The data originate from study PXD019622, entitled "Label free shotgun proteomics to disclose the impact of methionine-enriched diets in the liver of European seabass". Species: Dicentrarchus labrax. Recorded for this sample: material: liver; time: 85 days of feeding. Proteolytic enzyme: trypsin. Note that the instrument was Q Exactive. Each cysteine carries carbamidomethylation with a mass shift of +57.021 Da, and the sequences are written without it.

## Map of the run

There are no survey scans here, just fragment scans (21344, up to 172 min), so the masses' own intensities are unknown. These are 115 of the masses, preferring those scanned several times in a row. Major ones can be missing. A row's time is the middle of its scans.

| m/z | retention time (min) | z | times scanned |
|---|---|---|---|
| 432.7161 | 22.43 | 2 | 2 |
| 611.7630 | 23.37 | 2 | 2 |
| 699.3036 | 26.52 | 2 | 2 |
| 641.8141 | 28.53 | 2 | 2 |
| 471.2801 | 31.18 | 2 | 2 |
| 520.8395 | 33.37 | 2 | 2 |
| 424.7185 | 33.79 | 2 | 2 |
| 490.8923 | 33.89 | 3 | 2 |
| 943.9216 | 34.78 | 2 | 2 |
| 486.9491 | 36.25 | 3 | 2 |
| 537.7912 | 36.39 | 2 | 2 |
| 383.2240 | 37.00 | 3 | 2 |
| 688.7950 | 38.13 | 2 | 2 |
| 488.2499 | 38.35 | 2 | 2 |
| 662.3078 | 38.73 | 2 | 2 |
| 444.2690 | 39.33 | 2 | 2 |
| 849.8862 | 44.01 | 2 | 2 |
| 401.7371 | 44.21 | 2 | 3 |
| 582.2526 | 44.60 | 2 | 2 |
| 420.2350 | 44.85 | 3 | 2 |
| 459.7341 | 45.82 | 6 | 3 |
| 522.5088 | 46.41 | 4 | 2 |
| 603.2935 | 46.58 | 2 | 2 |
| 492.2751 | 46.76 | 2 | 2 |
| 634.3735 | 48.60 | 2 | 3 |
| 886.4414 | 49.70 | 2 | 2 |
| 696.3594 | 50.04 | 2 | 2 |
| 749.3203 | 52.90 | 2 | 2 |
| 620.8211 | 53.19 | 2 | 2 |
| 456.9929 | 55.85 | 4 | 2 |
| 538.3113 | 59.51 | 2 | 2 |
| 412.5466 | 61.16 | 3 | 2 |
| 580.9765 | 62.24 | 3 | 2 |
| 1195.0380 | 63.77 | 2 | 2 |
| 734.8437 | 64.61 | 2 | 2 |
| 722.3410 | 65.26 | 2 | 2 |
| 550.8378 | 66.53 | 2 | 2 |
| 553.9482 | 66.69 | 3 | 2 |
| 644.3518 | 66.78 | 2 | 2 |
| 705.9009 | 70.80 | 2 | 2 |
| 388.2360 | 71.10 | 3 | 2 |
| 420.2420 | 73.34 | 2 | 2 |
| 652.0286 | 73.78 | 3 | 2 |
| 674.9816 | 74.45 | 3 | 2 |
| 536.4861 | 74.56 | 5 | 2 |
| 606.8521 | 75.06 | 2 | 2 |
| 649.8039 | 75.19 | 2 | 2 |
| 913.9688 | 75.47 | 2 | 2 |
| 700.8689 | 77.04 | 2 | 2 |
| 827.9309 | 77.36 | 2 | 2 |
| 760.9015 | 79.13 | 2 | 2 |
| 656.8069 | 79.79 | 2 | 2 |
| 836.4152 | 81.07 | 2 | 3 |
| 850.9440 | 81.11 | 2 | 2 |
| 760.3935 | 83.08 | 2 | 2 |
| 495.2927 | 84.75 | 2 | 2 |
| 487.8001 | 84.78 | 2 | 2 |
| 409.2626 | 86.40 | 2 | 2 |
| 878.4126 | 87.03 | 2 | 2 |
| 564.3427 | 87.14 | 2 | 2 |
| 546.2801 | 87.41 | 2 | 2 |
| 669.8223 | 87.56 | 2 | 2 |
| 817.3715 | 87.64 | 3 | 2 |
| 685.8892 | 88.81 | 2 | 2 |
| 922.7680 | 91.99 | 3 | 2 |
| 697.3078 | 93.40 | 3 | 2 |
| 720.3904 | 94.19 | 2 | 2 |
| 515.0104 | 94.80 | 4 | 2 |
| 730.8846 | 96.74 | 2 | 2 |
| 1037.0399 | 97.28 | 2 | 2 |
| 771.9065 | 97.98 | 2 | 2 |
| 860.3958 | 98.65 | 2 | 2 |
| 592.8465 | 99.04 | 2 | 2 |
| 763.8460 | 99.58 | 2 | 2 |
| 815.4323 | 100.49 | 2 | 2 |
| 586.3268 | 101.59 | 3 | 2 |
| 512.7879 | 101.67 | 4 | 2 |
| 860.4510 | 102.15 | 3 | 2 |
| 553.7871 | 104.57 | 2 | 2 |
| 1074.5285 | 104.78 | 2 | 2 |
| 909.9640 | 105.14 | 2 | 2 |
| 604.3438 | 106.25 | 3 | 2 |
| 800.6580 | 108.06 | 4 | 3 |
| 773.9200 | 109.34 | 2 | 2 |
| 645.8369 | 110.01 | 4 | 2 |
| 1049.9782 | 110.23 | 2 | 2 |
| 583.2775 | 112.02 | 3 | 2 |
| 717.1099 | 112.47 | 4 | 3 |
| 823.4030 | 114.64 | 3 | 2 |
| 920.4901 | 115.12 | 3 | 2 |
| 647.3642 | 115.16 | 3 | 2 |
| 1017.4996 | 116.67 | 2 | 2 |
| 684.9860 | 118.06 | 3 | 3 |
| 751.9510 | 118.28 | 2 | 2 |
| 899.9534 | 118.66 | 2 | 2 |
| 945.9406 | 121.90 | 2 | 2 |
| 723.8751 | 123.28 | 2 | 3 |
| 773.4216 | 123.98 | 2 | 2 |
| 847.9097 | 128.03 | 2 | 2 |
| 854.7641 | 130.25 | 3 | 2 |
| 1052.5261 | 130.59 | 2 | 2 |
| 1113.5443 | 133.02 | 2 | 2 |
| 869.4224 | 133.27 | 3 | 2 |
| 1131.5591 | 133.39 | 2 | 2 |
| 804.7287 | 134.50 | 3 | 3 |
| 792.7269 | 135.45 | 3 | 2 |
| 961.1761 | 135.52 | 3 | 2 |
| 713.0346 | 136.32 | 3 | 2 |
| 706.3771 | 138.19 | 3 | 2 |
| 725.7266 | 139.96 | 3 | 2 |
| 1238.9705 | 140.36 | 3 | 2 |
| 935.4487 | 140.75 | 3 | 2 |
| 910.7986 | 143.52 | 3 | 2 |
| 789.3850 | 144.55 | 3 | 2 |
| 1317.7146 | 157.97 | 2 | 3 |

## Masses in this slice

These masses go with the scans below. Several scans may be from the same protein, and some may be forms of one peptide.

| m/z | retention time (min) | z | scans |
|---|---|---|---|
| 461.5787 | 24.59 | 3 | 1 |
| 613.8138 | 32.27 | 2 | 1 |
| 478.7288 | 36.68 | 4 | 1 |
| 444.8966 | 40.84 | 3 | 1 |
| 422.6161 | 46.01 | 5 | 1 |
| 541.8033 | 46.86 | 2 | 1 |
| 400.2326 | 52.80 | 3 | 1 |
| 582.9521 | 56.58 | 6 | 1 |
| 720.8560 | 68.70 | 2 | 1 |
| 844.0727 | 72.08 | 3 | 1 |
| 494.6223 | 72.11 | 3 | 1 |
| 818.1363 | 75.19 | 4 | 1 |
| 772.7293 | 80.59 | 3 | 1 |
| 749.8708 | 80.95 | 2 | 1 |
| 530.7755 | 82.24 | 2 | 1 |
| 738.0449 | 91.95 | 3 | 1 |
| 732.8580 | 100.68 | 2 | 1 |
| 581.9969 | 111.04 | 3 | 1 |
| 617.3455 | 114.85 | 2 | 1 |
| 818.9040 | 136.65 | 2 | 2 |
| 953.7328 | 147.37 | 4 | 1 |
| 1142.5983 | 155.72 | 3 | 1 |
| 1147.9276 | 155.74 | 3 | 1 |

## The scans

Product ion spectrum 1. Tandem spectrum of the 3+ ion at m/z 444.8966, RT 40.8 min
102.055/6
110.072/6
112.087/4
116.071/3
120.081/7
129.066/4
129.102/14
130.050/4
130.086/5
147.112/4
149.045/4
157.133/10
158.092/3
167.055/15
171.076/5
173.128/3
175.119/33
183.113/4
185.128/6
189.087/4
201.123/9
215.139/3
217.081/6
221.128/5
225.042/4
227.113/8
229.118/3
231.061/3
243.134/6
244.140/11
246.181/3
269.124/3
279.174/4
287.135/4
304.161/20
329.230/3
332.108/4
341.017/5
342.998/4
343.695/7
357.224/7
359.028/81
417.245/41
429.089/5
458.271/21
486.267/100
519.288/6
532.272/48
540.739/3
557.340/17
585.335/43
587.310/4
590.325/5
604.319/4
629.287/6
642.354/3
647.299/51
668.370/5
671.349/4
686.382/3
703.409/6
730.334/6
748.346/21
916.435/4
Top hit: SRLEVTDDLER (prob. 99%)
Source protein: Protein phosphatase 1A (ppm1aa, A0A8C4GWF7)
Assigned peaks:
102.055/6 E immonium
110.072/6 unknown
112.087/4 R-NH3 immonium
116.071/3 unknown
120.081/7 unknown
129.066/4 unknown
129.102/14 unknown
130.050/4 unknown
130.086/5 unknown
147.112/4 unknown
149.045/4 unknown
157.133/10 unknown
158.092/3 y1-NH3+
167.055/15 unknown
171.076/5 unknown
173.128/3 int VT-CO
175.119/33 y1+
183.113/4 int VT-H2O
185.128/6 unknown
189.087/4 int TD-CO
201.123/9 int VT
215.139/3 int LE-CO
217.081/6 int TD
221.128/5 unknown
225.042/4 unknown
227.113/8 b2-NH3+
229.118/3 int EV
231.061/3 int DD
243.134/6 int LE
244.140/11 b2+
246.181/3 unknown
269.124/3 unknown
279.174/4 unknown
287.135/4 y2-NH3+
304.161/20 y2+
329.230/3 a3+
332.108/4 int TDD
341.017/5 unknown
342.998/4 unknown
343.695/7 b6++
357.224/7 b3+
359.028/81 unknown
417.245/41 y3+
429.089/5 unknown
458.271/21 a4+
486.267/100 b4+
519.288/6 unknown
532.272/48 y4+
540.739/3 unknown
557.340/17 a5+
585.335/43 b5+
587.310/4 unknown
590.325/5 unknown
604.319/4 unknown
629.287/6 y5-H2O+
642.354/3 unknown
647.299/51 y5+
668.370/5 b6-H2O+
671.349/4 unknown
686.382/3 b6+
703.409/6 unknown
730.334/6 y6-H2O+
748.346/21 y6+
916.435/4 b8+

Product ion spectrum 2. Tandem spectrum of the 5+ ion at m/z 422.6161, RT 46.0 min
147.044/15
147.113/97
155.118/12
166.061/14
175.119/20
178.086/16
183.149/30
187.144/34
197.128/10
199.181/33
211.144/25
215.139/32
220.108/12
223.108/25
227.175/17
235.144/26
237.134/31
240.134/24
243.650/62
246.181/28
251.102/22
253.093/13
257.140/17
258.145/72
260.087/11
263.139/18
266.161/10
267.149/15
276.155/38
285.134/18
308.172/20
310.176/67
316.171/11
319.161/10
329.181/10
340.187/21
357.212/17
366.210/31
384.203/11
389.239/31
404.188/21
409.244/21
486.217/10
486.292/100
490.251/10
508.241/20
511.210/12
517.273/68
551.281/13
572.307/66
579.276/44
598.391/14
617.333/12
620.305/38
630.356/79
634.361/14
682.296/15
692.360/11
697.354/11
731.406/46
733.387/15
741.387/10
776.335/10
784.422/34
Top hit: GGAVHFFTQDHKPSNPLEK (prob. 90%)
Source protein: Protein phosphatase 1A (ppm1aa, A0A8C4GWF7)
Assigned peaks:
147.044/15 unknown
147.113/97 y1+
155.118/12 unknown
166.061/14 unknown
175.119/20 unknown
178.086/16 unknown
183.149/30 unknown
187.144/34 unknown
197.128/10 unknown
199.181/33 unknown
211.144/25 unknown
215.139/32 unknown
220.108/12 unknown
223.108/25 unknown
227.175/17 unknown
235.144/26 unknown
237.134/31 unknown
240.134/24 unknown
243.650/62 y4++
246.181/28 unknown
251.102/22 unknown
253.093/13 unknown
257.140/17 unknown
258.145/72 y2-H2O+
260.087/11 unknown
263.139/18 unknown
266.161/10 unknown
267.149/15 unknown
276.155/38 y2+
285.134/18 unknown
308.172/20 int AVH
310.176/67 unknown
316.171/11 unknown
319.161/10 unknown
329.181/10 unknown
340.187/21 int PLE
357.212/17 unknown
366.210/31 unknown
384.203/11 y7-NH3++
389.239/31 y3+
404.188/21 unknown
409.244/21 unknown
486.217/10 unknown
486.292/100 y4+
490.251/10 unknown
508.241/20 unknown
511.210/12 unknown
517.273/68 unknown
551.281/13 unknown
572.307/66 unknown
579.276/44 unknown
598.391/14 unknown
617.333/12 unknown
620.305/38 unknown
630.356/79 unknown
634.361/14 unknown
682.296/15 unknown
692.360/11 unknown
697.354/11 y12++
731.406/46 unknown
733.387/15 unknown
741.387/10 unknown
776.335/10 unknown
784.422/34 y7+
Another precursor seems to contribute: KESYAIYVYK, 3+, precursor 421.89. Ions: 310.18 -> y2+, 409.24 -> y3+, 508.24 -> b4+, 572.31 -> y4+, 579.28 -> b5+, 692.36 -> b6+

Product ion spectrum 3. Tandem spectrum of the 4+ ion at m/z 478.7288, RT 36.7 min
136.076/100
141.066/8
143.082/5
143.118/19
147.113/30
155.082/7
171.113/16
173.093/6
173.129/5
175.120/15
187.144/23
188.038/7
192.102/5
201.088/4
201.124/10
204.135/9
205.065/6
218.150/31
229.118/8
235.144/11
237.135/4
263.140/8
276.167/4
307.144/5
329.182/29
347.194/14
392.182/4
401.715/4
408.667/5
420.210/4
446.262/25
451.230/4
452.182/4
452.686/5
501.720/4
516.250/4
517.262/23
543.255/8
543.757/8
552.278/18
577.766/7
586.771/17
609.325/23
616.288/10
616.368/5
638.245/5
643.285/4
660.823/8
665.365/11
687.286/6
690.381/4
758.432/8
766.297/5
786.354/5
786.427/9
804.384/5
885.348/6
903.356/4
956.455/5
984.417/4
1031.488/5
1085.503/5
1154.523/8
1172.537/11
Top hit: AVVHYRDDESMYVEAK (prob. 99%)
Source protein: Arp2/3 complex 34 kDa subunit (arpc2, A0A8C4FDQ0)
Assigned peaks:
136.076/100 Y immonium
141.066/8 unknown
143.082/5 unknown
143.118/19 a2+
147.113/30 y1+
155.082/7 unknown
171.113/16 b2+
173.093/6 int EA-CO
173.129/5 unknown
175.120/15 unknown
187.144/23 unknown
188.038/7 unknown
192.102/5 unknown
201.088/4 int EA
201.124/10 y2-NH3+
204.135/9 unknown
205.065/6 unknown
218.150/31 y2+
229.118/8 int VE
235.144/11 int YV-CO
237.135/4 int VH
263.140/8 int YV
276.167/4 unknown
307.144/5 unknown
329.182/29 y3-H2O+
347.194/14 y3+
392.182/4 int YVE
401.715/4 unknown
408.667/5 unknown
420.210/4 unknown
446.262/25 y4+
451.230/4 unknown
452.182/4 unknown
452.686/5 unknown
501.720/4 unknown
516.250/4 unknown
517.262/23 unknown
543.255/8 b9++
543.757/8 b9++ isotope
552.278/18 unknown
577.766/7 b10-H2O++
586.771/17 b10++
609.325/23 y5+
616.288/10 unknown
616.368/5 unknown
638.245/5 unknown
643.285/4 b11-H2O++
660.823/8 unknown
665.365/11 unknown
687.286/6 unknown
690.381/4 unknown
758.432/8 unknown
766.297/5 unknown
786.354/5 unknown
786.427/9 unknown
804.384/5 unknown
885.348/6 unknown
903.356/4 unknown
956.455/5 b8+
984.417/4 unknown
1031.488/5 unknown
1085.503/5 b9+
1154.523/8 b10-H2O+
1172.537/11 b10+

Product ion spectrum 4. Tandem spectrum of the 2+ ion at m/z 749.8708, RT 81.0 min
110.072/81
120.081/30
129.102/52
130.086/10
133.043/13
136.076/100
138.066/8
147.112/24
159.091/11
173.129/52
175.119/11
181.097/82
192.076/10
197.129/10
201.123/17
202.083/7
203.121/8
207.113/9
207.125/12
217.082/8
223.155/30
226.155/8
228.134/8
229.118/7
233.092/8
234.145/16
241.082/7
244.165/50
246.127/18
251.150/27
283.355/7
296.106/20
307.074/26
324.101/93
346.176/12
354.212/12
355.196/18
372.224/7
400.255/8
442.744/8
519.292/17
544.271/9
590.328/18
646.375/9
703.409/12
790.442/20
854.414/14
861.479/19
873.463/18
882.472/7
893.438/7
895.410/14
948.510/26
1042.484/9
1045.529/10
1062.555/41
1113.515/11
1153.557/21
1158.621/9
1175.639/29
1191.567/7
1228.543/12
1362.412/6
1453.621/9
Top hit: YCINSASLAFQPK (prob. 99%)
Source protein: Peptide-methionine (R)-S-oxide reductase (msrb3, A0A8P4G9N3)
Assigned peaks:
110.072/81 unknown
120.081/30 F immonium
129.102/52 y1-H2O+
130.086/10 y1-NH3+
133.043/13 C(cam) immonium
136.076/100 Y immonium
138.066/8 unknown
147.112/24 y1+
159.091/11 unknown
173.129/52 int SL-CO
175.119/11 unknown
181.097/82 unknown
192.076/10 unknown
197.129/10 unknown
201.123/17 int SL
202.083/7 int NS
203.121/8 unknown
207.113/9 unknown
207.125/12 unknown
217.082/8 unknown
223.155/30 unknown
226.155/8 y2-H2O+
228.134/8 int IN
229.118/7 unknown
233.092/8 unknown
234.145/16 unknown
241.082/7 unknown
244.165/50 y2+
246.127/18 unknown
251.150/27 unknown
283.355/7 unknown
296.106/20 a2+
307.074/26 unknown
324.101/93 b2+
346.176/12 unknown
354.212/12 y3-H2O+
355.196/18 y3-NH3+
372.224/7 y3+
400.255/8 unknown
442.744/8 unknown
519.292/17 y4+
544.271/9 unknown
590.328/18 y5+
646.375/9 unknown
703.409/12 y6+
790.442/20 y7+
854.414/14 unknown
861.479/19 y8+
873.463/18 unknown
882.472/7 unknown
893.438/7 unknown
895.410/14 unknown
948.510/26 y9+
1042.484/9 unknown
1045.529/10 y10-NH3+
1062.555/41 y10+
1113.515/11 unknown
1153.557/21 unknown
1158.621/9 y11-NH3+
1175.639/29 y11+
1191.567/7 unknown
1228.543/12 unknown
1362.412/6 unknown
1453.621/9 unknown

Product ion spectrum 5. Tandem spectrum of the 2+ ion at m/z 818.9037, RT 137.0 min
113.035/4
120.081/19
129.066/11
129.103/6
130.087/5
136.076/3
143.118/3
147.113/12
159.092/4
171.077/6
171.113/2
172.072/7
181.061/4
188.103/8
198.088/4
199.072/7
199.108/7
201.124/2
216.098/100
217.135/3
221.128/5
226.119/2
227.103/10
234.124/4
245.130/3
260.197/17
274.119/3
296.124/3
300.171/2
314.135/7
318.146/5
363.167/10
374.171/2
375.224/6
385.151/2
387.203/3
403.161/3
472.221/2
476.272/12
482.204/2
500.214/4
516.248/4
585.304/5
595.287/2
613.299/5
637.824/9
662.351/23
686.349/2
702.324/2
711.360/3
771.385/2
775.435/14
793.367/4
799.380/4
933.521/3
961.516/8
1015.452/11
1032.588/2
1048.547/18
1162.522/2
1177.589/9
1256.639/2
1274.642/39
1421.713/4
Top hit: not identified

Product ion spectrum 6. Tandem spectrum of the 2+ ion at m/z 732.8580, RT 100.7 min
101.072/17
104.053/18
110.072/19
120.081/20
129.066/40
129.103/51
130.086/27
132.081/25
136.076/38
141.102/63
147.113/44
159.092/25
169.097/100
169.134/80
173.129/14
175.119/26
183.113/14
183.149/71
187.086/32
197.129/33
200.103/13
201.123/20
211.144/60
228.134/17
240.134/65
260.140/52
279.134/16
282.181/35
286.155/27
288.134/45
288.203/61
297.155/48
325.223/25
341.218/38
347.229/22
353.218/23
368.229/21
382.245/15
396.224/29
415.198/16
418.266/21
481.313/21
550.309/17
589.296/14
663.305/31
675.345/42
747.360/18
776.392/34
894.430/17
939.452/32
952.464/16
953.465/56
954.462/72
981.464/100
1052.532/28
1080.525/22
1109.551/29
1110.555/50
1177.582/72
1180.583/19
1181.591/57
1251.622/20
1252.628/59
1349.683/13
Top hit: TWPVSFSQEDLR (prob. 99%)
Source protein: Peptide-methionine (R)-S-oxide reductase (msrb3, A0A8P4G9N3)
Assigned peaks:
101.072/17 Q immonium
104.053/18 unknown
110.072/19 unknown
120.081/20 F immonium
129.066/40 unknown
129.103/51 unknown
130.086/27 unknown
132.081/25 unknown
136.076/38 unknown
141.102/63 unknown
147.113/44 unknown
159.092/25 W immonium
169.097/100 unknown
169.134/80 unknown
173.129/14 unknown
175.119/26 y1+
183.113/14 unknown
183.149/71 unknown
187.086/32 unknown
197.129/33 unknown
200.103/13 unknown
201.123/20 unknown
211.144/60 unknown
228.134/17 unknown
240.134/65 unknown
260.140/52 a2+
279.134/16 unknown
282.181/35 unknown
286.155/27 unknown
288.134/45 b2+
288.203/61 y2+
297.155/48 unknown
325.223/25 unknown
341.218/38 unknown
347.229/22 unknown
353.218/23 unknown
368.229/21 unknown
382.245/15 unknown
396.224/29 unknown
415.198/16 unknown
418.266/21 unknown
481.313/21 unknown
550.309/17 unknown
589.296/14 y10++
663.305/31 unknown
675.345/42 unknown
747.360/18 y6+
776.392/34 unknown
894.430/17 y7+
939.452/32 unknown
952.464/16 unknown
953.465/56 unknown
954.462/72 unknown
981.464/100 y8+
1052.532/28 unknown
1080.525/22 y9+
1109.551/29 unknown
1110.555/50 unknown
1177.582/72 y10+
1180.583/19 unknown
1181.591/57 unknown
1251.622/20 unknown
1252.628/59 unknown
1349.683/13 unknown

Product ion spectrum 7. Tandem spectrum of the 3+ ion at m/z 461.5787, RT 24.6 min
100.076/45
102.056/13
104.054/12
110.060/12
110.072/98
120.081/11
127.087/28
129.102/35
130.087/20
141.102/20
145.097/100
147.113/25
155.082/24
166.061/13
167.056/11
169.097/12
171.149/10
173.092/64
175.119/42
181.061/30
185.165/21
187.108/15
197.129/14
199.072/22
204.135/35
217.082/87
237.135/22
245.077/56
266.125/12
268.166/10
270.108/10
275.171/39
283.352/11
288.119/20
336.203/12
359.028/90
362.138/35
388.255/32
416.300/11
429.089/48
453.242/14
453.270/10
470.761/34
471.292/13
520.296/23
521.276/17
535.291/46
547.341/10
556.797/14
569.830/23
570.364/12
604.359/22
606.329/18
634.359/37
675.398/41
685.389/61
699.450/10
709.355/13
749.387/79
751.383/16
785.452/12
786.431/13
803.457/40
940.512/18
Top hit: DEVVHQAGMLKR (prob. 99%)
Source protein: Arp2/3 complex 34 kDa subunit (arpc2, A0A8C4FDQ0)
Assigned peaks:
100.076/45 unknown
102.056/13 E immonium
104.054/12 M immonium
110.060/12 unknown
110.072/98 H immonium
120.081/11 unknown
127.087/28 unknown
129.102/35 unknown
130.087/20 unknown
141.102/20 unknown
145.097/100 unknown
147.113/25 unknown
155.082/24 unknown
166.061/13 unknown
167.056/11 unknown
169.097/12 unknown
171.149/10 unknown
173.092/64 unknown
175.119/42 y1+
181.061/30 unknown
185.165/21 unknown
187.108/15 unknown
197.129/14 unknown
199.072/22 unknown
204.135/35 unknown
217.082/87 a2+
237.135/22 unknown
245.077/56 b2+
266.125/12 unknown
268.166/10 unknown
270.108/10 unknown
275.171/39 unknown
283.352/11 unknown
288.119/20 unknown
336.203/12 int VVH
359.028/90 unknown
362.138/35 unknown
388.255/32 unknown
416.300/11 y3+
429.089/48 unknown
453.242/14 unknown
453.270/10 unknown
470.761/34 y8++
471.292/13 unknown
520.296/23 y9++
521.276/17 unknown
535.291/46 unknown
547.341/10 y4+
556.797/14 unknown
569.830/23 y10++
570.364/12 unknown
604.359/22 y5+
606.329/18 unknown
634.359/37 unknown
675.398/41 y6+
685.389/61 unknown
699.450/10 unknown
709.355/13 unknown
749.387/79 unknown
751.383/16 unknown
785.452/12 unknown
786.431/13 y7-NH3+
803.457/40 y7+
940.512/18 y8+
Another precursor seems to contribute: ATDVM[+15.9949]IAGK, 2+, precursor 461.24. Ions: 147.11 -> y1+, 173.09 -> b2+, 204.14 -> y2+, 275.17 -> y3+, 288.12 -> b3+, 388.26 -> y4+, 535.29 -> y5+, 634.36 -> y6+, 749.39 -> y7+

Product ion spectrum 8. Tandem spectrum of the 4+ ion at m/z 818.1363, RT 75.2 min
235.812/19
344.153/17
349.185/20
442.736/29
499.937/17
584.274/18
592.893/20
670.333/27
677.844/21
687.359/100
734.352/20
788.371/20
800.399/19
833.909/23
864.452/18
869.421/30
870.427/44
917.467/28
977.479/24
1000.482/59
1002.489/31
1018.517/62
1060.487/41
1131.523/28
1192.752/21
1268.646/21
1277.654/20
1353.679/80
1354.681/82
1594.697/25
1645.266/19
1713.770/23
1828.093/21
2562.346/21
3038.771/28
Top hit: AADGPGDRFIMGESQAGQQPTHTVMPGQVMR (prob. 90%)
Source protein: Gephyrin (A0A8C4EKL2)
Assigned peaks:
235.812/19 unknown
344.153/17 int SQAG
349.185/20 unknown
442.736/29 unknown
499.937/17 unknown
584.274/18 unknown
592.893/20 unknown
670.333/27 y6-NH3+
677.844/21 unknown
687.359/100 y6+
734.352/20 unknown
788.371/20 unknown
800.399/19 unknown
833.909/23 y15++
864.452/18 unknown
869.421/30 y16++
870.427/44 unknown
917.467/28 y8+
977.479/24 unknown
1000.482/59 b10+
1002.489/31 unknown
1018.517/62 y9+
1060.487/41 unknown
1131.523/28 b11+
1192.752/21 unknown
1268.646/21 unknown
1277.654/20 unknown
1353.679/80 y12+
1354.681/82 y12+ isotope
1594.697/25 unknown
1645.266/19 unknown
1713.770/23 unknown
1828.093/21 unknown
2562.346/21 unknown
3038.771/28 unknown

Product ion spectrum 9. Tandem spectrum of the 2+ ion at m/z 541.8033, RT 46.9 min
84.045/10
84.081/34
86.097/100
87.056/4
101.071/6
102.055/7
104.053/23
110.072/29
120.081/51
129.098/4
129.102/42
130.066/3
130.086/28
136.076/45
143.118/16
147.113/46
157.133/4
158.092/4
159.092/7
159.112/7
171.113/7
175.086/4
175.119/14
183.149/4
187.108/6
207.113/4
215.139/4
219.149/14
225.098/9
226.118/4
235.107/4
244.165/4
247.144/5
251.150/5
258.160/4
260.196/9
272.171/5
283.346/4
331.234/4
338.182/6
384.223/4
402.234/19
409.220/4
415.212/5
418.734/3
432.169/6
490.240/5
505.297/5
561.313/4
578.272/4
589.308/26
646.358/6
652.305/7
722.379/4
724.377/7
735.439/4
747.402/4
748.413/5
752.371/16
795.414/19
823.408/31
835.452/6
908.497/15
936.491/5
Top hit: RDAFVYAIK (prob. 98%)
Source protein: Transmembrane 9 superfamily member (tm9sf3, A0A8C4EPT8)
Assigned peaks:
84.045/10 unknown
84.081/34 K-NH3 immonium
86.097/100 L/I immonium
87.056/4 unknown
101.071/6 unknown
102.055/7 unknown
104.053/23 unknown
110.072/29 unknown
120.081/51 F immonium
129.098/4 unknown
129.102/42 y1-H2O+
130.066/3 unknown
130.086/28 y1-NH3+
136.076/45 Y immonium
143.118/16 unknown
147.113/46 y1+
157.133/4 unknown
158.092/4 unknown
159.092/7 unknown
159.112/7 unknown
171.113/7 unknown
175.086/4 unknown
175.119/14 unknown
183.149/4 unknown
187.108/6 unknown
207.113/4 int YA-CO
215.139/4 unknown
219.149/14 int FV-CO
225.098/9 unknown
226.118/4 unknown
235.107/4 int YA
244.165/4 unknown
247.144/5 int FV
251.150/5 unknown
258.160/4 unknown
260.196/9 y2+
272.171/5 unknown
283.346/4 unknown
331.234/4 y3+
338.182/6 unknown
384.223/4 unknown
402.234/19 unknown
409.220/4 unknown
415.212/5 unknown
418.734/3 unknown
432.169/6 unknown
490.240/5 b4+
505.297/5 unknown
561.313/4 a5+
578.272/4 unknown
589.308/26 b5+
646.358/6 unknown
652.305/7 unknown
722.379/4 unknown
724.377/7 a6+
735.439/4 unknown
747.402/4 unknown
748.413/5 unknown
752.371/16 b6+
795.414/19 a7+
823.408/31 b7+
835.452/6 unknown
908.497/15 a8+
936.491/5 b8+

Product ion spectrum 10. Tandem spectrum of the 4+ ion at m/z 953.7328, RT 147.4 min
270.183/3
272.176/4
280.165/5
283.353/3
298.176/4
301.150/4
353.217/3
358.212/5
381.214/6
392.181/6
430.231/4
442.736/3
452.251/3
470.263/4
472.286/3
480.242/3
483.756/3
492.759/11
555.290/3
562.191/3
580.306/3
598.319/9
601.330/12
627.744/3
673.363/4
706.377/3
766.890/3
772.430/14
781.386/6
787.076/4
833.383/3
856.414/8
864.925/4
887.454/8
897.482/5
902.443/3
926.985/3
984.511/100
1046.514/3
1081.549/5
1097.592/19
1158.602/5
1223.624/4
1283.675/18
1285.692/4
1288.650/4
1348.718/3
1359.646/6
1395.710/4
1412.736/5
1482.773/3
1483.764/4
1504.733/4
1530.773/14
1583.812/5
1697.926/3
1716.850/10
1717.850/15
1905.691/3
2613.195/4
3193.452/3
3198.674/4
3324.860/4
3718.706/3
Top hit: NTPFLYDLVMTHALEWPSLTAQWLPDVSRPEGK (prob. 90%)
Source protein: Histone-binding protein RBBP4-like N-terminal domain-containing protein (rbbp4, A0A8C4FGE8)
Assigned peaks:
270.183/3 unknown
272.176/4 unknown
280.165/5 int PSL-H2O
283.353/3 unknown
298.176/4 int PSL
301.150/4 int TAQ
353.217/3 unknown
358.212/5 int PFL
381.214/6 unknown
392.181/6 int LYD
430.231/4 y4+
442.736/3 unknown
452.251/3 unknown
470.263/4 int PSLTA
472.286/3 unknown
480.242/3 unknown
483.756/3 y9-H2O++
492.759/11 y9++
555.290/3 b5-H2O+
562.191/3 unknown
580.306/3 unknown
598.319/9 int PSLTAQ
601.330/12 unknown
627.744/3 unknown
673.363/4 y6+
706.377/3 y12++
766.890/3 unknown
772.430/14 y7+
781.386/6 unknown
787.076/4 unknown
833.383/3 b7-H2O+
856.414/8 unknown
864.925/4 b15-NH3++
887.454/8 y8+
897.482/5 unknown
902.443/3 unknown
926.985/3 unknown
984.511/100 y9+
1046.514/3 b9-NH3+
1081.549/5 unknown
1097.592/19 y10+
1158.602/5 unknown
1223.624/4 unknown
1283.675/18 y11+
1285.692/4 unknown
1288.650/4 unknown
1348.718/3 unknown
1359.646/6 unknown
1395.710/4 unknown
1412.736/5 unknown
1482.773/3 y13+
1483.764/4 y13+ isotope
1504.733/4 unknown
1530.773/14 unknown
1583.812/5 y14+
1697.926/3 unknown
1716.850/10 unknown
1717.850/15 unknown
1905.691/3 unknown
2613.195/4 unknown
3193.452/3 unknown
3198.674/4 unknown
3324.860/4 unknown
3718.706/3 unknown

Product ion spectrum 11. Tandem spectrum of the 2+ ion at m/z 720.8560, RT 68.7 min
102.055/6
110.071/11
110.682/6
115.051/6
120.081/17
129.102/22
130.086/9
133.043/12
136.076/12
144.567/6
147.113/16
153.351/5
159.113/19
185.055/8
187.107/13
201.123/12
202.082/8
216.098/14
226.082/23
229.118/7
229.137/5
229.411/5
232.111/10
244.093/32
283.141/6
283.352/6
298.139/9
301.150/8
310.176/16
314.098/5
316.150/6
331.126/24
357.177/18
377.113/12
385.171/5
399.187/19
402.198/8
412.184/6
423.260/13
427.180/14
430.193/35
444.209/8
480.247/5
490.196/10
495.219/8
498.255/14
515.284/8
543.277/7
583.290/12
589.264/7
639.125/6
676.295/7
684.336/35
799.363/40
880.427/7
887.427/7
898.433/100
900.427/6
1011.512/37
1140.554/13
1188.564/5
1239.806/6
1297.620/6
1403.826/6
Top hit: VSNEIVDTCLYK (prob. 99%)
Source protein: Protein phosphatase 1A (ppm1aa, A0A8C4GWF7)
Assigned peaks:
102.055/6 E immonium
110.071/11 unknown
110.682/6 unknown
115.051/6 unknown
120.081/17 unknown
129.102/22 y1-H2O+
130.086/9 y1-NH3+
133.043/12 C(cam) immonium
136.076/12 Y immonium
144.567/6 unknown
147.113/16 y1+
153.351/5 unknown
159.113/19 a2+
185.055/8 unknown
187.107/13 b2+
201.123/12 unknown
202.082/8 int SN
216.098/14 int NE-CO
226.082/23 int NE-H2O
229.118/7 unknown
229.137/5 unknown
229.411/5 unknown
232.111/10 unknown
244.093/32 int NE
283.141/6 b3-H2O+
283.352/6 unknown
298.139/9 int VDT-H2O
301.150/8 b3+
310.176/16 y2+
314.098/5 unknown
316.150/6 int VDT
331.126/24 int SNE
357.177/18 int NEI
377.113/12 int DTC
385.171/5 unknown
399.187/19 unknown
402.198/8 a4+
412.184/6 b4-H2O+
423.260/13 y3+
427.180/14 unknown
430.193/35 b4+
444.209/8 int SNEI
480.247/5 unknown
490.196/10 int DTCL
495.219/8 unknown
498.255/14 unknown
515.284/8 a5+
543.277/7 b5+
583.290/12 y4+
589.264/7 unknown
639.125/6 unknown
676.295/7 unknown
684.336/35 y5+
799.363/40 y6+
880.427/7 y7-H2O+
887.427/7 unknown
898.433/100 y7+
900.427/6 unknown
1011.512/37 y8+
1140.554/13 y9+
1188.564/5 unknown
1239.806/6 unknown
1297.620/6 unknown
1403.826/6 unknown

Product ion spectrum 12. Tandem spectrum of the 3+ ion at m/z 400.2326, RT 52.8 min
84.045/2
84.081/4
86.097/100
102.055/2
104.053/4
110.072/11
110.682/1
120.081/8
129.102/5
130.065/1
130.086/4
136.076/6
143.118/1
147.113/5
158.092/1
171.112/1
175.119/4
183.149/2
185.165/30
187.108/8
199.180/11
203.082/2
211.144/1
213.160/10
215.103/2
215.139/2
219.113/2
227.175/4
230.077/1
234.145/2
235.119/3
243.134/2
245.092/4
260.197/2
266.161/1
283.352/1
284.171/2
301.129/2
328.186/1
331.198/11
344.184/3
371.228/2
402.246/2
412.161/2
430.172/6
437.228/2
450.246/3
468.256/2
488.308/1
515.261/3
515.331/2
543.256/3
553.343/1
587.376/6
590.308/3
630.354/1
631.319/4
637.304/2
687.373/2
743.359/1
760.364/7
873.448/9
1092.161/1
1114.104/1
Top hit: IVILEYHPSK (prob. 99%)
Source protein: Splicing factor 3B subunit 3 (sf3b3, A0A8C4EUA8)
Assigned peaks:
84.045/2 E-H2O immonium
84.081/4 K-NH3 immonium
86.097/100 L/I immonium
102.055/2 E immonium
104.053/4 unknown
110.072/11 H immonium
110.682/1 unknown
120.081/8 unknown
129.102/5 y1-H2O+
130.065/1 unknown
130.086/4 y1-NH3+
136.076/6 Y immonium
143.118/1 unknown
147.113/5 y1+
158.092/1 unknown
171.112/1 unknown
175.119/4 unknown
183.149/2 unknown
185.165/30 a2+
187.108/8 unknown
199.180/11 int IL-CO
203.082/2 unknown
211.144/1 unknown
213.160/10 b2+
215.103/2 unknown
215.139/2 int LE-CO
219.113/2 unknown
227.175/4 int IL
230.077/1 unknown
234.145/2 y2+
235.119/3 int HP
243.134/2 int LE
245.092/4 unknown
260.197/2 unknown
266.161/1 unknown
283.352/1 unknown
284.171/2 unknown
301.129/2 int YH
328.186/1 unknown
331.198/11 y3+
344.184/3 unknown
371.228/2 unknown
402.246/2 unknown
412.161/2 int EYH-H2O
430.172/6 int EYH
437.228/2 y7++
450.246/3 y4-H2O+
468.256/2 y4+
488.308/1 unknown
515.261/3 unknown
515.331/2 unknown
543.256/3 int LEYH
553.343/1 unknown
587.376/6 unknown
590.308/3 unknown
630.354/1 unknown
631.319/4 y5+
637.304/2 unknown
687.373/2 unknown
743.359/1 unknown
760.364/7 y6+
873.448/9 y7+
1092.161/1 unknown
1114.104/1 unknown

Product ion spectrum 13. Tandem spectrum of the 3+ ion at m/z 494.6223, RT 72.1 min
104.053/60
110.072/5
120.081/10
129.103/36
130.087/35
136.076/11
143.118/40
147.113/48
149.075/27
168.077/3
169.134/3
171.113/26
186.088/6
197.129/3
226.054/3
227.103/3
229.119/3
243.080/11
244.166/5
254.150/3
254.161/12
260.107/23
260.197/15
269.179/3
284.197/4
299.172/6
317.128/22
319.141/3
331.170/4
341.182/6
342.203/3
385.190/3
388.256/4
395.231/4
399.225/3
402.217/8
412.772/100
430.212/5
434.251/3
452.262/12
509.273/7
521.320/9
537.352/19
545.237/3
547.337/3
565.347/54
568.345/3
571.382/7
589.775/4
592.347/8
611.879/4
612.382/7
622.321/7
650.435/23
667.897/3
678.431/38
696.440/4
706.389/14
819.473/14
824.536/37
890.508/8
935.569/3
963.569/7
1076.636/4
Top hit: MQGILDPRPTIIK (prob. 99%)
Source protein: Gephyrin (A0A8C4EKL2)
Assigned peaks:
104.053/60 M immonium
110.072/5 unknown
120.081/10 unknown
129.103/36 y1-H2O+
130.087/35 y1-NH3+
136.076/11 unknown
143.118/40 int GI-CO
147.113/48 y1+
149.075/27 unknown
168.077/3 unknown
169.134/3 unknown
171.113/26 int GI
186.088/6 int QG
197.129/3 unknown
226.054/3 unknown
227.103/3 unknown
229.119/3 int LD
243.080/11 b2-NH3+
244.166/5 unknown
254.150/3 unknown
254.161/12 int PR
260.107/23 b2+
260.197/15 y2+
269.179/3 unknown
284.197/4 int GIL
299.172/6 int QGI
317.128/22 b3+
319.141/3 unknown
331.170/4 unknown
341.182/6 unknown
342.203/3 int ILD
385.190/3 unknown
388.256/4 unknown
395.231/4 unknown
399.225/3 int GILD
402.217/8 a4+
412.772/100 y7++
430.212/5 b4+
434.251/3 unknown
452.262/12 int PRPT
509.273/7 unknown
521.320/9 unknown
537.352/19 unknown
545.237/3 unknown
547.337/3 unknown
565.347/54 int PRPTI
568.345/3 unknown
571.382/7 y5+
589.775/4 unknown
592.347/8 unknown
611.879/4 y11++
612.382/7 unknown
622.321/7 unknown
650.435/23 unknown
667.897/3 unknown
678.431/38 int PRPTII
696.440/4 unknown
706.389/14 unknown
819.473/14 unknown
824.536/37 y7+
890.508/8 unknown
935.569/3 unknown
963.569/7 unknown
1076.636/4 unknown

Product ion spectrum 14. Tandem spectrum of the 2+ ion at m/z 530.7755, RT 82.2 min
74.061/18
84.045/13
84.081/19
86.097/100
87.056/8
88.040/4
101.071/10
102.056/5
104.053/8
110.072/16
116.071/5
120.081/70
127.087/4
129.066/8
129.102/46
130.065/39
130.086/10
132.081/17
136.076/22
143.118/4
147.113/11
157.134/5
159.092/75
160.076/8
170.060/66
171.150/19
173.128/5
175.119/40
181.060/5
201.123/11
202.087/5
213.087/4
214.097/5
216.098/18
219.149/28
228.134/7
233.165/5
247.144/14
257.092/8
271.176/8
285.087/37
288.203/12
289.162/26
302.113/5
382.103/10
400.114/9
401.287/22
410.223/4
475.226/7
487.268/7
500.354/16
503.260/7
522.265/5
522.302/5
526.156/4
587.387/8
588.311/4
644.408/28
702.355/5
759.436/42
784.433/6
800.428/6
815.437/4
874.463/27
Top hit: unidentified

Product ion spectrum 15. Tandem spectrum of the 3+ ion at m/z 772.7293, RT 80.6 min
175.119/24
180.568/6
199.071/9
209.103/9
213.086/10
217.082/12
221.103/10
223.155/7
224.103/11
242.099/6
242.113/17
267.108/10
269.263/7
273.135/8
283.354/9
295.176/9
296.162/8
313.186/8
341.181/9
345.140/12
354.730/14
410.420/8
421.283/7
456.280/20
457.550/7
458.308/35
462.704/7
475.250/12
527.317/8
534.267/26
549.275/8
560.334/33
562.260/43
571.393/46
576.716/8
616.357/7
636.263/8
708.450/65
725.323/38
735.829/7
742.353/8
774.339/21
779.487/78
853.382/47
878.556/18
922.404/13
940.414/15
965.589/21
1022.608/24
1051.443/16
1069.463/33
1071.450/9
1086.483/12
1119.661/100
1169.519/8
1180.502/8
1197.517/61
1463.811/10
Top hit: [-17.0265]-QAIEHYQSEQPGSVAHLALVR (prob. 99%)
Source protein: Signal recognition particle subunit SRP72 (srp72, A0A8C4EPP8)
Assigned peaks:
175.119/24 y1+
180.568/6 unknown
199.071/9 int SE-H2O
209.103/9 int AH
213.086/10 unknown
217.082/12 int SE
221.103/10 unknown
223.155/7 unknown
224.103/11 int PGS-H2O
242.099/6 unknown
242.113/17 int PGS
267.108/10 int EH
269.263/7 unknown
273.135/8 unknown
283.354/9 unknown
295.176/9 unknown
296.162/8 b3+
313.186/8 unknown
341.181/9 int PGSV
345.140/12 int QSE
354.730/14 y6++
410.420/8 unknown
421.283/7 unknown
456.280/20 unknown
457.550/7 unknown
458.308/35 y4+
462.704/7 unknown
475.250/12 unknown
527.317/8 unknown
534.267/26 a5+
549.275/8 int PGSVAH
560.334/33 y11++
562.260/43 b5+
571.393/46 y5+
576.716/8 unknown
616.357/7 unknown
636.263/8 unknown
708.450/65 y6+
725.323/38 b6+
735.829/7 unknown
742.353/8 unknown
774.339/21 unknown
779.487/78 y7+
853.382/47 b7+
878.556/18 y8+
922.404/13 b8-H2O+
940.414/15 b8+
965.589/21 y9+
1022.608/24 y10+
1051.443/16 b9-H2O+
1069.463/33 b9+
1071.450/9 unknown
1086.483/12 unknown
1119.661/100 y11+
1169.519/8 a10+
1180.502/8 unknown
1197.517/61 b10+
1463.811/10 unknown

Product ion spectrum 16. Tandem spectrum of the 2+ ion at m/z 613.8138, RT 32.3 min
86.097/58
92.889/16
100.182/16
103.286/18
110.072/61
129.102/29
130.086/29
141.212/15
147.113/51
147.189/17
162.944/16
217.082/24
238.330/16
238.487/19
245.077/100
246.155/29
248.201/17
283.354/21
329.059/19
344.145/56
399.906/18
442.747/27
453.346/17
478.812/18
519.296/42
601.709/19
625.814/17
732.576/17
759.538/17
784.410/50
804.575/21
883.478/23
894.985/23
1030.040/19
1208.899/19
Against scan 7, this peptide measures about 156.10 Da lighter. The peaks in common include scan 7's b2+. Shifted by that mass: scan 7's y6+ to 519.30 (y5+ here), y8+ to 784.41 (y7+ here).
Top hit: DEVVHQAGMLK (prob. 99%)
Source protein: Arp2/3 complex 34 kDa subunit (arpc2, A0A8C4FDQ0)
Assigned peaks:
86.097/58 L/I immonium
92.889/16 unknown
100.182/16 unknown
103.286/18 unknown
110.072/61 H immonium
129.102/29 y1-H2O+
130.086/29 y1-NH3+
141.212/15 unknown
147.113/51 y1+
147.189/17 unknown
162.944/16 unknown
217.082/24 a2+
238.330/16 unknown
238.487/19 unknown
245.077/100 b2+
246.155/29 unknown
248.201/17 unknown
283.354/21 unknown
329.059/19 unknown
344.145/56 b3+
399.906/18 unknown
442.747/27 unknown
453.346/17 unknown
478.812/18 unknown
519.296/42 y5+
601.709/19 unknown
625.814/17 unknown
732.576/17 unknown
759.538/17 unknown
784.410/50 y7+
804.575/21 unknown
883.478/23 y8+
894.985/23 unknown
1030.040/19 unknown
1208.899/19 unknown

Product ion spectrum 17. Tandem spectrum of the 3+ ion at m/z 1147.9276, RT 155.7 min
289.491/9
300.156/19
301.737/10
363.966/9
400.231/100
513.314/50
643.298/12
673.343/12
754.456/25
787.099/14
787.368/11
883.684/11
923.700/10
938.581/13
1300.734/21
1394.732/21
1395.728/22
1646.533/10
Top hit: ELEM[+15.9949]QGVSAAEAGDLQAALQLFSQAIQILPQR (prob. 60%)
Source protein: Tetratricopeptide repeat protein 36 (ttc36, A0A8C4DHZ3), if the peptide is right
Assigned peaks:
289.491/9 unknown
300.156/19 unknown
301.737/10 unknown
363.966/9 unknown
400.231/100 y3+
513.314/50 y4+
643.298/12 unknown
673.343/12 unknown
754.456/25 y6+
787.099/14 unknown
787.368/11 unknown
883.684/11 unknown
923.700/10 unknown
938.581/13 y8+
1300.734/21 y11+
1394.732/21 unknown
1395.728/22 unknown
1646.533/10 unknown

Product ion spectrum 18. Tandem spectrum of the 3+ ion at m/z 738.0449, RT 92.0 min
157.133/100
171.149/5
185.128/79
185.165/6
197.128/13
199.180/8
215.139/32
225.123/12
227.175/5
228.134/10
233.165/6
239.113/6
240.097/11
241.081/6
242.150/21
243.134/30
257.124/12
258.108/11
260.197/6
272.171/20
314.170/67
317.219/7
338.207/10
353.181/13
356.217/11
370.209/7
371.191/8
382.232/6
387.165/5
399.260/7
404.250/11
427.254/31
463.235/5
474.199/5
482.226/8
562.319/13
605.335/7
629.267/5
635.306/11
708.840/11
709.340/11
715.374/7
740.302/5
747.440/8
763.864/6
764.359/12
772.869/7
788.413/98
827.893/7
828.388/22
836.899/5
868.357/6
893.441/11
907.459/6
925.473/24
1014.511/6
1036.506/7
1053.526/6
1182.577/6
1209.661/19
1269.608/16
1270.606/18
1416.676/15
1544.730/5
Top hit: AIELLQQFSEQHPESASGIK (prob. 99%)
Source protein: Signal recognition particle subunit SRP72 (srp72, A0A8C4EPP8)
Assigned peaks:
157.133/100 a2+
171.149/5 unknown
185.128/79 b2+
185.165/6 unknown
197.128/13 unknown
199.180/8 int LL-CO
215.139/32 int IE-CO
225.123/12 int IE-H2O
227.175/5 int LL
228.134/10 unknown
233.165/6 unknown
239.113/6 unknown
240.097/11 int EQ-H2O
241.081/6 unknown
242.150/21 int LQ
243.134/30 int IE
257.124/12 int QQ
258.108/11 int EQ
260.197/6 y2+
272.171/20 unknown
314.170/67 b3+
317.219/7 y3+
338.207/10 int IEL-H2O
353.181/13 unknown
356.217/11 int IEL
370.209/7 int LQQ
371.191/8 unknown
382.232/6 unknown
387.165/5 unknown
399.260/7 a4+
404.250/11 y4+
427.254/31 b4+
463.235/5 y9++
474.199/5 unknown
482.226/8 unknown
562.319/13 y6+
605.335/7 unknown
629.267/5 unknown
635.306/11 y12++
708.840/11 y13++
709.340/11 y13++ isotope
715.374/7 unknown
740.302/5 unknown
747.440/8 unknown
763.864/6 y14-H2O++
764.359/12 y14-NH3++
772.869/7 y14++
788.413/98 y8+
827.893/7 y15-H2O++
828.388/22 y15-NH3++
836.899/5 y15++
868.357/6 unknown
893.441/11 y16++
907.459/6 y9-H2O+
925.473/24 y9+
1014.511/6 y18++
1036.506/7 y10-NH3+
1053.526/6 y10+
1182.577/6 y11+
1209.661/19 unknown
1269.608/16 y12+
1270.606/18 y12+ isotope
1416.676/15 y13+
1544.730/5 y14+

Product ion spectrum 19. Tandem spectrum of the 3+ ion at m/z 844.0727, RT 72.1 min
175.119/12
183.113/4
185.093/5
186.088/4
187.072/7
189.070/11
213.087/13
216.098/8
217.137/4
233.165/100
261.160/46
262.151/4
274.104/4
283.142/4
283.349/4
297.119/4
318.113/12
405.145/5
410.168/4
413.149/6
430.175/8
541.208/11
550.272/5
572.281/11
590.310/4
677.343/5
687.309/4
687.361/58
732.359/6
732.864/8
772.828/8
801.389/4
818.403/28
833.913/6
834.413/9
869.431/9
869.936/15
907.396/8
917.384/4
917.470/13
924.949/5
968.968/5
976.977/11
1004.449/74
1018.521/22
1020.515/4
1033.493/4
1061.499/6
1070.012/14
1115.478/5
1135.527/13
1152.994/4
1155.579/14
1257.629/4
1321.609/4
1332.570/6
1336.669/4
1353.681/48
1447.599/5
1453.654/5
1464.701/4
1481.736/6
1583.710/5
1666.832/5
Compared with scan 8, the neutral mass is about 739.32 Da lighter. The peaks in common include that scan's y6+, y8+, y9+, y12+, y15++ and y16++. Moved by the same mass: that scan's b10+ to 261.16 (b2+ here).
Top hit: FIMGESQAGQQPTHTVMPGQVMR (prob. 99%)
Source protein: Gephyrin (A0A8C4EKL2)
Assigned peaks:
175.119/12 y1+
183.113/4 unknown
185.093/5 unknown
186.088/4 int GQ
187.072/7 int GE
189.070/11 int MG
213.087/13 unknown
216.098/8 int SQ
217.137/4 unknown
233.165/100 a2+
261.160/46 b2+
262.151/4 unknown
274.104/4 int GES
283.142/4 int PGQ
283.349/4 unknown
297.119/4 unknown
318.113/12 int MGE
405.145/5 int MGES
410.168/4 unknown
413.149/6 unknown
430.175/8 unknown
541.208/11 unknown
550.272/5 unknown
572.281/11 unknown
590.310/4 y5+
677.343/5 y12++
687.309/4 unknown
687.361/58 y6+
732.359/6 unknown
732.864/8 y13-NH3++
772.828/8 unknown
801.389/4 unknown
818.403/28 y7+
833.913/6 y15++
834.413/9 y15++ isotope
869.431/9 y16++
869.936/15 y16++ isotope
907.396/8 unknown
917.384/4 unknown
917.470/13 y8+
924.949/5 y17-NH3++
968.968/5 unknown
976.977/11 y18++
1004.449/74 unknown
1018.521/22 y9+
1020.515/4 unknown
1033.493/4 unknown
1061.499/6 y20-NH3++
1070.012/14 y20++
1115.478/5 unknown
1135.527/13 y21++
1152.994/4 unknown
1155.579/14 y10+
1257.629/4 unknown
1321.609/4 unknown
1332.570/6 unknown
1336.669/4 unknown
1353.681/48 y12+
1447.599/5 unknown
1453.654/5 unknown
1464.701/4 y13-NH3+
1481.736/6 y13+
1583.710/5 unknown
1666.832/5 y15+

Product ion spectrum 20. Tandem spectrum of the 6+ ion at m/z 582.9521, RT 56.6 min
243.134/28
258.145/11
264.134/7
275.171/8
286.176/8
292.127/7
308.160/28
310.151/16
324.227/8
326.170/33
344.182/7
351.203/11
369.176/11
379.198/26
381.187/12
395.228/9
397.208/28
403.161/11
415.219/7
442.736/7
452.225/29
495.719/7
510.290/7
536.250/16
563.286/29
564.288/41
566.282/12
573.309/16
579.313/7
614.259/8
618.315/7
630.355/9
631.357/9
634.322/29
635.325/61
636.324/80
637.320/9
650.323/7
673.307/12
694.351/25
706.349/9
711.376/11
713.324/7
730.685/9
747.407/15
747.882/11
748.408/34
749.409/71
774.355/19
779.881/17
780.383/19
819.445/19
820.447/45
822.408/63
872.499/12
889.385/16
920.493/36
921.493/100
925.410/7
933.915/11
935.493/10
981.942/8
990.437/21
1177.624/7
Top hit: ATHAALEQLPSPSPLLANTHTNTHTDTHTMER (prob. 90%)
Source protein: Gephyrin (A0A8C4EKL2)
Assigned peaks:
243.134/28 unknown
258.145/11 unknown
264.134/7 unknown
275.171/8 unknown
286.176/8 unknown
292.127/7 unknown
308.160/28 unknown
310.151/16 b3+
324.227/8 int PLL
326.170/33 unknown
344.182/7 unknown
351.203/11 unknown
369.176/11 int PSPS
379.198/26 unknown
381.187/12 b4+
395.228/9 int LPSP
397.208/28 unknown
403.161/11 unknown
415.219/7 unknown
442.736/7 unknown
452.225/29 b5+
495.719/7 y8++
510.290/7 unknown
536.250/16 y4+
563.286/29 unknown
564.288/41 unknown
566.282/12 unknown
573.309/16 unknown
579.313/7 int PSPSPL
614.259/8 unknown
618.315/7 unknown
630.355/9 unknown
631.357/9 unknown
634.322/29 unknown
635.325/61 unknown
636.324/80 unknown
637.320/9 unknown
650.323/7 unknown
673.307/12 y5+
694.351/25 b7+
706.349/9 unknown
711.376/11 unknown
713.324/7 unknown
730.685/9 y19+++
747.407/15 unknown
747.882/11 unknown
748.408/34 unknown
749.409/71 unknown
774.355/19 y6+
779.881/17 unknown
780.383/19 unknown
819.445/19 unknown
820.447/45 unknown
822.408/63 b8+
872.499/12 unknown
889.385/16 y7+
920.493/36 unknown
921.493/100 unknown
925.410/7 unknown
933.915/11 y16++
935.493/10 b9+
981.942/8 y17-NH3++
990.437/21 y8+
1177.624/7 unknown

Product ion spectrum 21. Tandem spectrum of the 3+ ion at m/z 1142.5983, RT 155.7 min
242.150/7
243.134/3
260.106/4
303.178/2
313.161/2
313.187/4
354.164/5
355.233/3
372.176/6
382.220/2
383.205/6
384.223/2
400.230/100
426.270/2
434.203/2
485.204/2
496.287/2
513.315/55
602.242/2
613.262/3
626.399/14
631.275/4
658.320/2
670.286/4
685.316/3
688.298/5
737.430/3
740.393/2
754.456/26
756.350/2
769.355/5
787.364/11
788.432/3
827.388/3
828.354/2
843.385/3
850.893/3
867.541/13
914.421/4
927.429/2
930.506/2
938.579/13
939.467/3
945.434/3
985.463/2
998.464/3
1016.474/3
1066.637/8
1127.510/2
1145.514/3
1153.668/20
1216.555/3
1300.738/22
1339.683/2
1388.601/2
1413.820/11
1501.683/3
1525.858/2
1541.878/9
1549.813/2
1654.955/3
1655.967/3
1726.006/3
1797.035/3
Top hit: ELEMQGVSAAEAGDLQAALQLFSQAIQILPQR (prob. 99%)
Source protein: Tetratricopeptide repeat protein 36 (ttc36, A0A8C4DHZ3)
Assigned peaks:
242.150/7 int LQ
243.134/3 b2+
260.106/4 int MQ
303.178/2 y2+
313.161/2 unknown
313.187/4 int LQA
354.164/5 b3-H2O+
355.233/3 int LQL
372.176/6 b3+
382.220/2 y3-H2O+
383.205/6 y3-NH3+
384.223/2 int LQAA
400.230/100 y3+
426.270/2 int ALQL
434.203/2 int FSQA
485.204/2 b4-H2O+
496.287/2 y4-NH3+
513.315/55 y4+
602.242/2 unknown
613.262/3 b5-H2O+
626.399/14 y5+
631.275/4 b5+
658.320/2 unknown
670.286/4 b6-H2O+
685.316/3 unknown
688.298/5 b6+
737.430/3 y6-NH3+
740.393/2 unknown
754.456/26 y6+
756.350/2 unknown
769.355/5 b7-H2O+
787.364/11 b7+
788.432/3 unknown
827.388/3 unknown
828.354/2 unknown
843.385/3 unknown
850.893/3 unknown
867.541/13 y7+
914.421/4 unknown
927.429/2 b9-H2O+
930.506/2 unknown
938.579/13 y8+
939.467/3 unknown
945.434/3 b9+
985.463/2 unknown
998.464/3 b10-H2O+
1016.474/3 b10+
1066.637/8 y9+
1127.510/2 b11-H2O+
1145.514/3 b11+
1153.668/20 y10+
1216.555/3 b12+
1300.738/22 y11+
1339.683/2 unknown
1388.601/2 b14+
1413.820/11 y12+
1501.683/3 b15+
1525.858/2 unknown
1541.878/9 y13+
1549.813/2 unknown
1654.955/3 y14+
1655.967/3 y14+ isotope
1726.006/3 y15+
1797.035/3 y16+

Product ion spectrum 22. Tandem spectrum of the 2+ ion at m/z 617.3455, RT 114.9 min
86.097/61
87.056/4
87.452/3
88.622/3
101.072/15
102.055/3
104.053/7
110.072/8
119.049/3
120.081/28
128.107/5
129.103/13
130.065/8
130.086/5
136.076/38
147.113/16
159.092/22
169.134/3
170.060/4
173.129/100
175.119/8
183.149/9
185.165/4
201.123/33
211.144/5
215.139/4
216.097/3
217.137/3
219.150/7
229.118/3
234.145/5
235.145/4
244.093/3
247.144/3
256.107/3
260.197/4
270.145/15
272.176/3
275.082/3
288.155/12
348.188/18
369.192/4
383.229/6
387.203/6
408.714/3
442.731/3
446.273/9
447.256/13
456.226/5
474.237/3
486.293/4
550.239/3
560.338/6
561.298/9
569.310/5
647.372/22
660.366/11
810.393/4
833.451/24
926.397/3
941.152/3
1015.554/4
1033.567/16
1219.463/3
Top hit: TVSLWSLVNSK (prob. 99%)
Source protein: Myotubularin (mtm1, A0A8C4GX71)
Assigned peaks:
86.097/61 L/I immonium
87.056/4 N immonium
87.452/3 unknown
88.622/3 unknown
101.072/15 unknown
102.055/3 unknown
104.053/7 unknown
110.072/8 unknown
119.049/3 unknown
120.081/28 unknown
128.107/5 unknown
129.103/13 y1-H2O+
130.065/8 unknown
130.086/5 y1-NH3+
136.076/38 unknown
147.113/16 y1+
159.092/22 W immonium
169.134/3 unknown
170.060/4 unknown
173.129/100 a2+
175.119/8 unknown
183.149/9 unknown
185.165/4 unknown
201.123/33 b2+
211.144/5 unknown
215.139/4 unknown
216.097/3 unknown
217.137/3 unknown
219.150/7 unknown
229.118/3 unknown
234.145/5 y2+
235.145/4 unknown
244.093/3 unknown
247.144/3 unknown
256.107/3 unknown
260.197/4 unknown
270.145/15 b3-H2O+
272.176/3 unknown
275.082/3 unknown
288.155/12 b3+
348.188/18 y3+
369.192/4 int SLW-H2O
383.229/6 b4-H2O+
387.203/6 int SLW
408.714/3 y7-NH3++
442.731/3 unknown
446.273/9 unknown
447.256/13 y4+
456.226/5 unknown
474.237/3 int SLWS
486.293/4 unknown
550.239/3 unknown
560.338/6 y5+
561.298/9 unknown
569.310/5 b5-H2O+
647.372/22 y6+
660.366/11 unknown
810.393/4 unknown
833.451/24 y7+
926.397/3 unknown
941.152/3 unknown
1015.554/4 y9-H2O+
1033.567/16 y9+
1219.463/3 unknown

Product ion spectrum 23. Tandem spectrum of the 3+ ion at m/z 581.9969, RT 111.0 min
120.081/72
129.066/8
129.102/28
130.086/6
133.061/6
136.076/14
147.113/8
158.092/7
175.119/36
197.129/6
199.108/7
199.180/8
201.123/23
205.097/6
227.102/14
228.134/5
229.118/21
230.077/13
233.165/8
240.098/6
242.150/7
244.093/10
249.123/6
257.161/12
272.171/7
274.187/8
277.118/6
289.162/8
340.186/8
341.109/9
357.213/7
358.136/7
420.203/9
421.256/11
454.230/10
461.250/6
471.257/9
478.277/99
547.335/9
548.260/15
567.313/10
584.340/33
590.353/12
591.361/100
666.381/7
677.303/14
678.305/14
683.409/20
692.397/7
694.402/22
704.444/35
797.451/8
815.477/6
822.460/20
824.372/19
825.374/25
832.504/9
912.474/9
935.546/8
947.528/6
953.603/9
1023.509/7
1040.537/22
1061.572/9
Top hit: KDLNLVNDQLLGFVR (prob. 99%)
Source protein: PDS5 cohesin associated factor A (pds5a, A0A8C4ITN1)
Assigned peaks:
120.081/72 F immonium
129.066/8 unknown
129.102/28 unknown
130.086/6 unknown
133.061/6 unknown
136.076/14 unknown
147.113/8 unknown
158.092/7 y1-NH3+
175.119/36 y1+
197.129/6 unknown
199.108/7 unknown
199.180/8 unknown
201.123/23 int DL-CO
205.097/6 int GF
227.102/14 b2-NH3+
228.134/5 int LN
229.118/21 int DL
230.077/13 int ND
233.165/8 unknown
240.098/6 unknown
242.150/7 int QL
244.093/10 int DQ
249.123/6 unknown
257.161/12 y2-NH3+
272.171/7 unknown
274.187/8 y2+
277.118/6 unknown
289.162/8 unknown
340.186/8 b3-NH3+
341.109/9 unknown
357.213/7 b3+
358.136/7 int NDQ
420.203/9 unknown
421.256/11 y3+
454.230/10 b4-NH3+
461.250/6 y4-NH3+
471.257/9 b4+
478.277/99 y4+
547.335/9 unknown
548.260/15 unknown
567.313/10 b5-NH3+
584.340/33 b5+
590.353/12 unknown
591.361/100 y5+
666.381/7 b6-NH3+
677.303/14 unknown
678.305/14 unknown
683.409/20 b6+
692.397/7 unknown
694.402/22 unknown
704.444/35 y6+
797.451/8 b7+
815.477/6 y7-NH3+
822.460/20 unknown
824.372/19 unknown
825.374/25 unknown
832.504/9 y7+
912.474/9 b8+
935.546/8 unknown
947.528/6 y8+
953.603/9 unknown
1023.509/7 b9-NH3+
1040.537/22 b9+
1061.572/9 y9+

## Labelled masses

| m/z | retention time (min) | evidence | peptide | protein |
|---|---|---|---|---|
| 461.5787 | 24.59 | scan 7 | DEVVHQAGMLKR | arpc2 |
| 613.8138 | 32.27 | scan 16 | DEVVHQAGMLK | arpc2 |
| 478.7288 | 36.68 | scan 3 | AVVHYRDDESMYVEAK | arpc2 |
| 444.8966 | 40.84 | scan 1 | SRLEVTDDLER | ppm1aa |
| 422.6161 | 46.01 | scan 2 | GGAVHFFTQDHKPSNPLEK | ppm1aa |
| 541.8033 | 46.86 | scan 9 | RDAFVYAIK | tm9sf3 |
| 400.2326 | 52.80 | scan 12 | IVILEYHPSK | sf3b3 |
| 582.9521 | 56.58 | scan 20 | ATHAALEQLPSPSPLLANTHTNTHTDTHTMER | Gephyrin (A0A8C4EKL2) |
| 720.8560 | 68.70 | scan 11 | VSNEIVDTCLYK | ppm1aa |
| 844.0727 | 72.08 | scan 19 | FIMGESQAGQQPTHTVMPGQVMR | Gephyrin (A0A8C4EKL2) |
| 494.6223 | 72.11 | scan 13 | MQGILDPRPTIIK | Gephyrin (A0A8C4EKL2) |
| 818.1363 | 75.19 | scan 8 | AADGPGDRFIMGESQAGQQPTHTVMPGQVMR | Gephyrin (A0A8C4EKL2) |
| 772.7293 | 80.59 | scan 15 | [-17.0265]-QAIEHYQSEQPGSVAHLALVR | srp72 |
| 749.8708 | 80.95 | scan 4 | YCINSASLAFQPK | msrb3 |
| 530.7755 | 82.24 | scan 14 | unknown | - |
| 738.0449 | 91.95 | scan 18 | AIELLQQFSEQHPESASGIK | srp72 |
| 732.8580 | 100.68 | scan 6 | TWPVSFSQEDLR | msrb3 |
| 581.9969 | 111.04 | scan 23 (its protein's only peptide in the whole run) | KDLNLVNDQLLGFVR | pds5a (rests on one peptide) |
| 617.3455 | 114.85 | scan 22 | TVSLWSLVNSK | mtm1 |
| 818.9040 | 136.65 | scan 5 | unknown | - |
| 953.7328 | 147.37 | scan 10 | NTPFLYDLVMTHALEWPSLTAQWLPDVSRPEGK | rbbp4 |
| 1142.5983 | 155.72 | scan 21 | ELEMQGVSAAEAGDLQAALQLFSQAIQILPQR | ttc36 |
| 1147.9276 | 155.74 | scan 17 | ELEM[+15.9949]QGVSAAEAGDLQAALQLFSQAIQILPQR (uncertain) | ttc36, if the peptide is right |

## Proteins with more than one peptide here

- Scans 1, 2 and 11: 3 peptides of Protein phosphatase 1A (ppm1aa, A0A8C4GWF7). These scans cover residues 155-173 and 257-279 of its 384 residues.
- Scans 3, 7 and 16: 3 peptides of Arp2/3 complex 34 kDa subunit (arpc2, A0A8C4FDQ0). These scans cover residues 107-118 and 142-157 of its 299 residues.
- Scans 4 and 6: 2 peptides of Peptide-methionine (R)-S-oxide reductase (msrb3, A0A8P4G9N3). These scans cover residues 92-103 and 209-221 of its 247 residues.
- Scans 8, 13, 19 and 20: 4 peptides of Gephyrin (A0A8C4EKL2). These scans cover residues 170-201, 451-481 and 750-762 of its 840 residues.
- Scans 15 and 18: 2 peptides of Signal recognition particle subunit SRP72 (srp72, A0A8C4EPP8). These scans cover residues 358-377 and 432-452 of its 673 residues.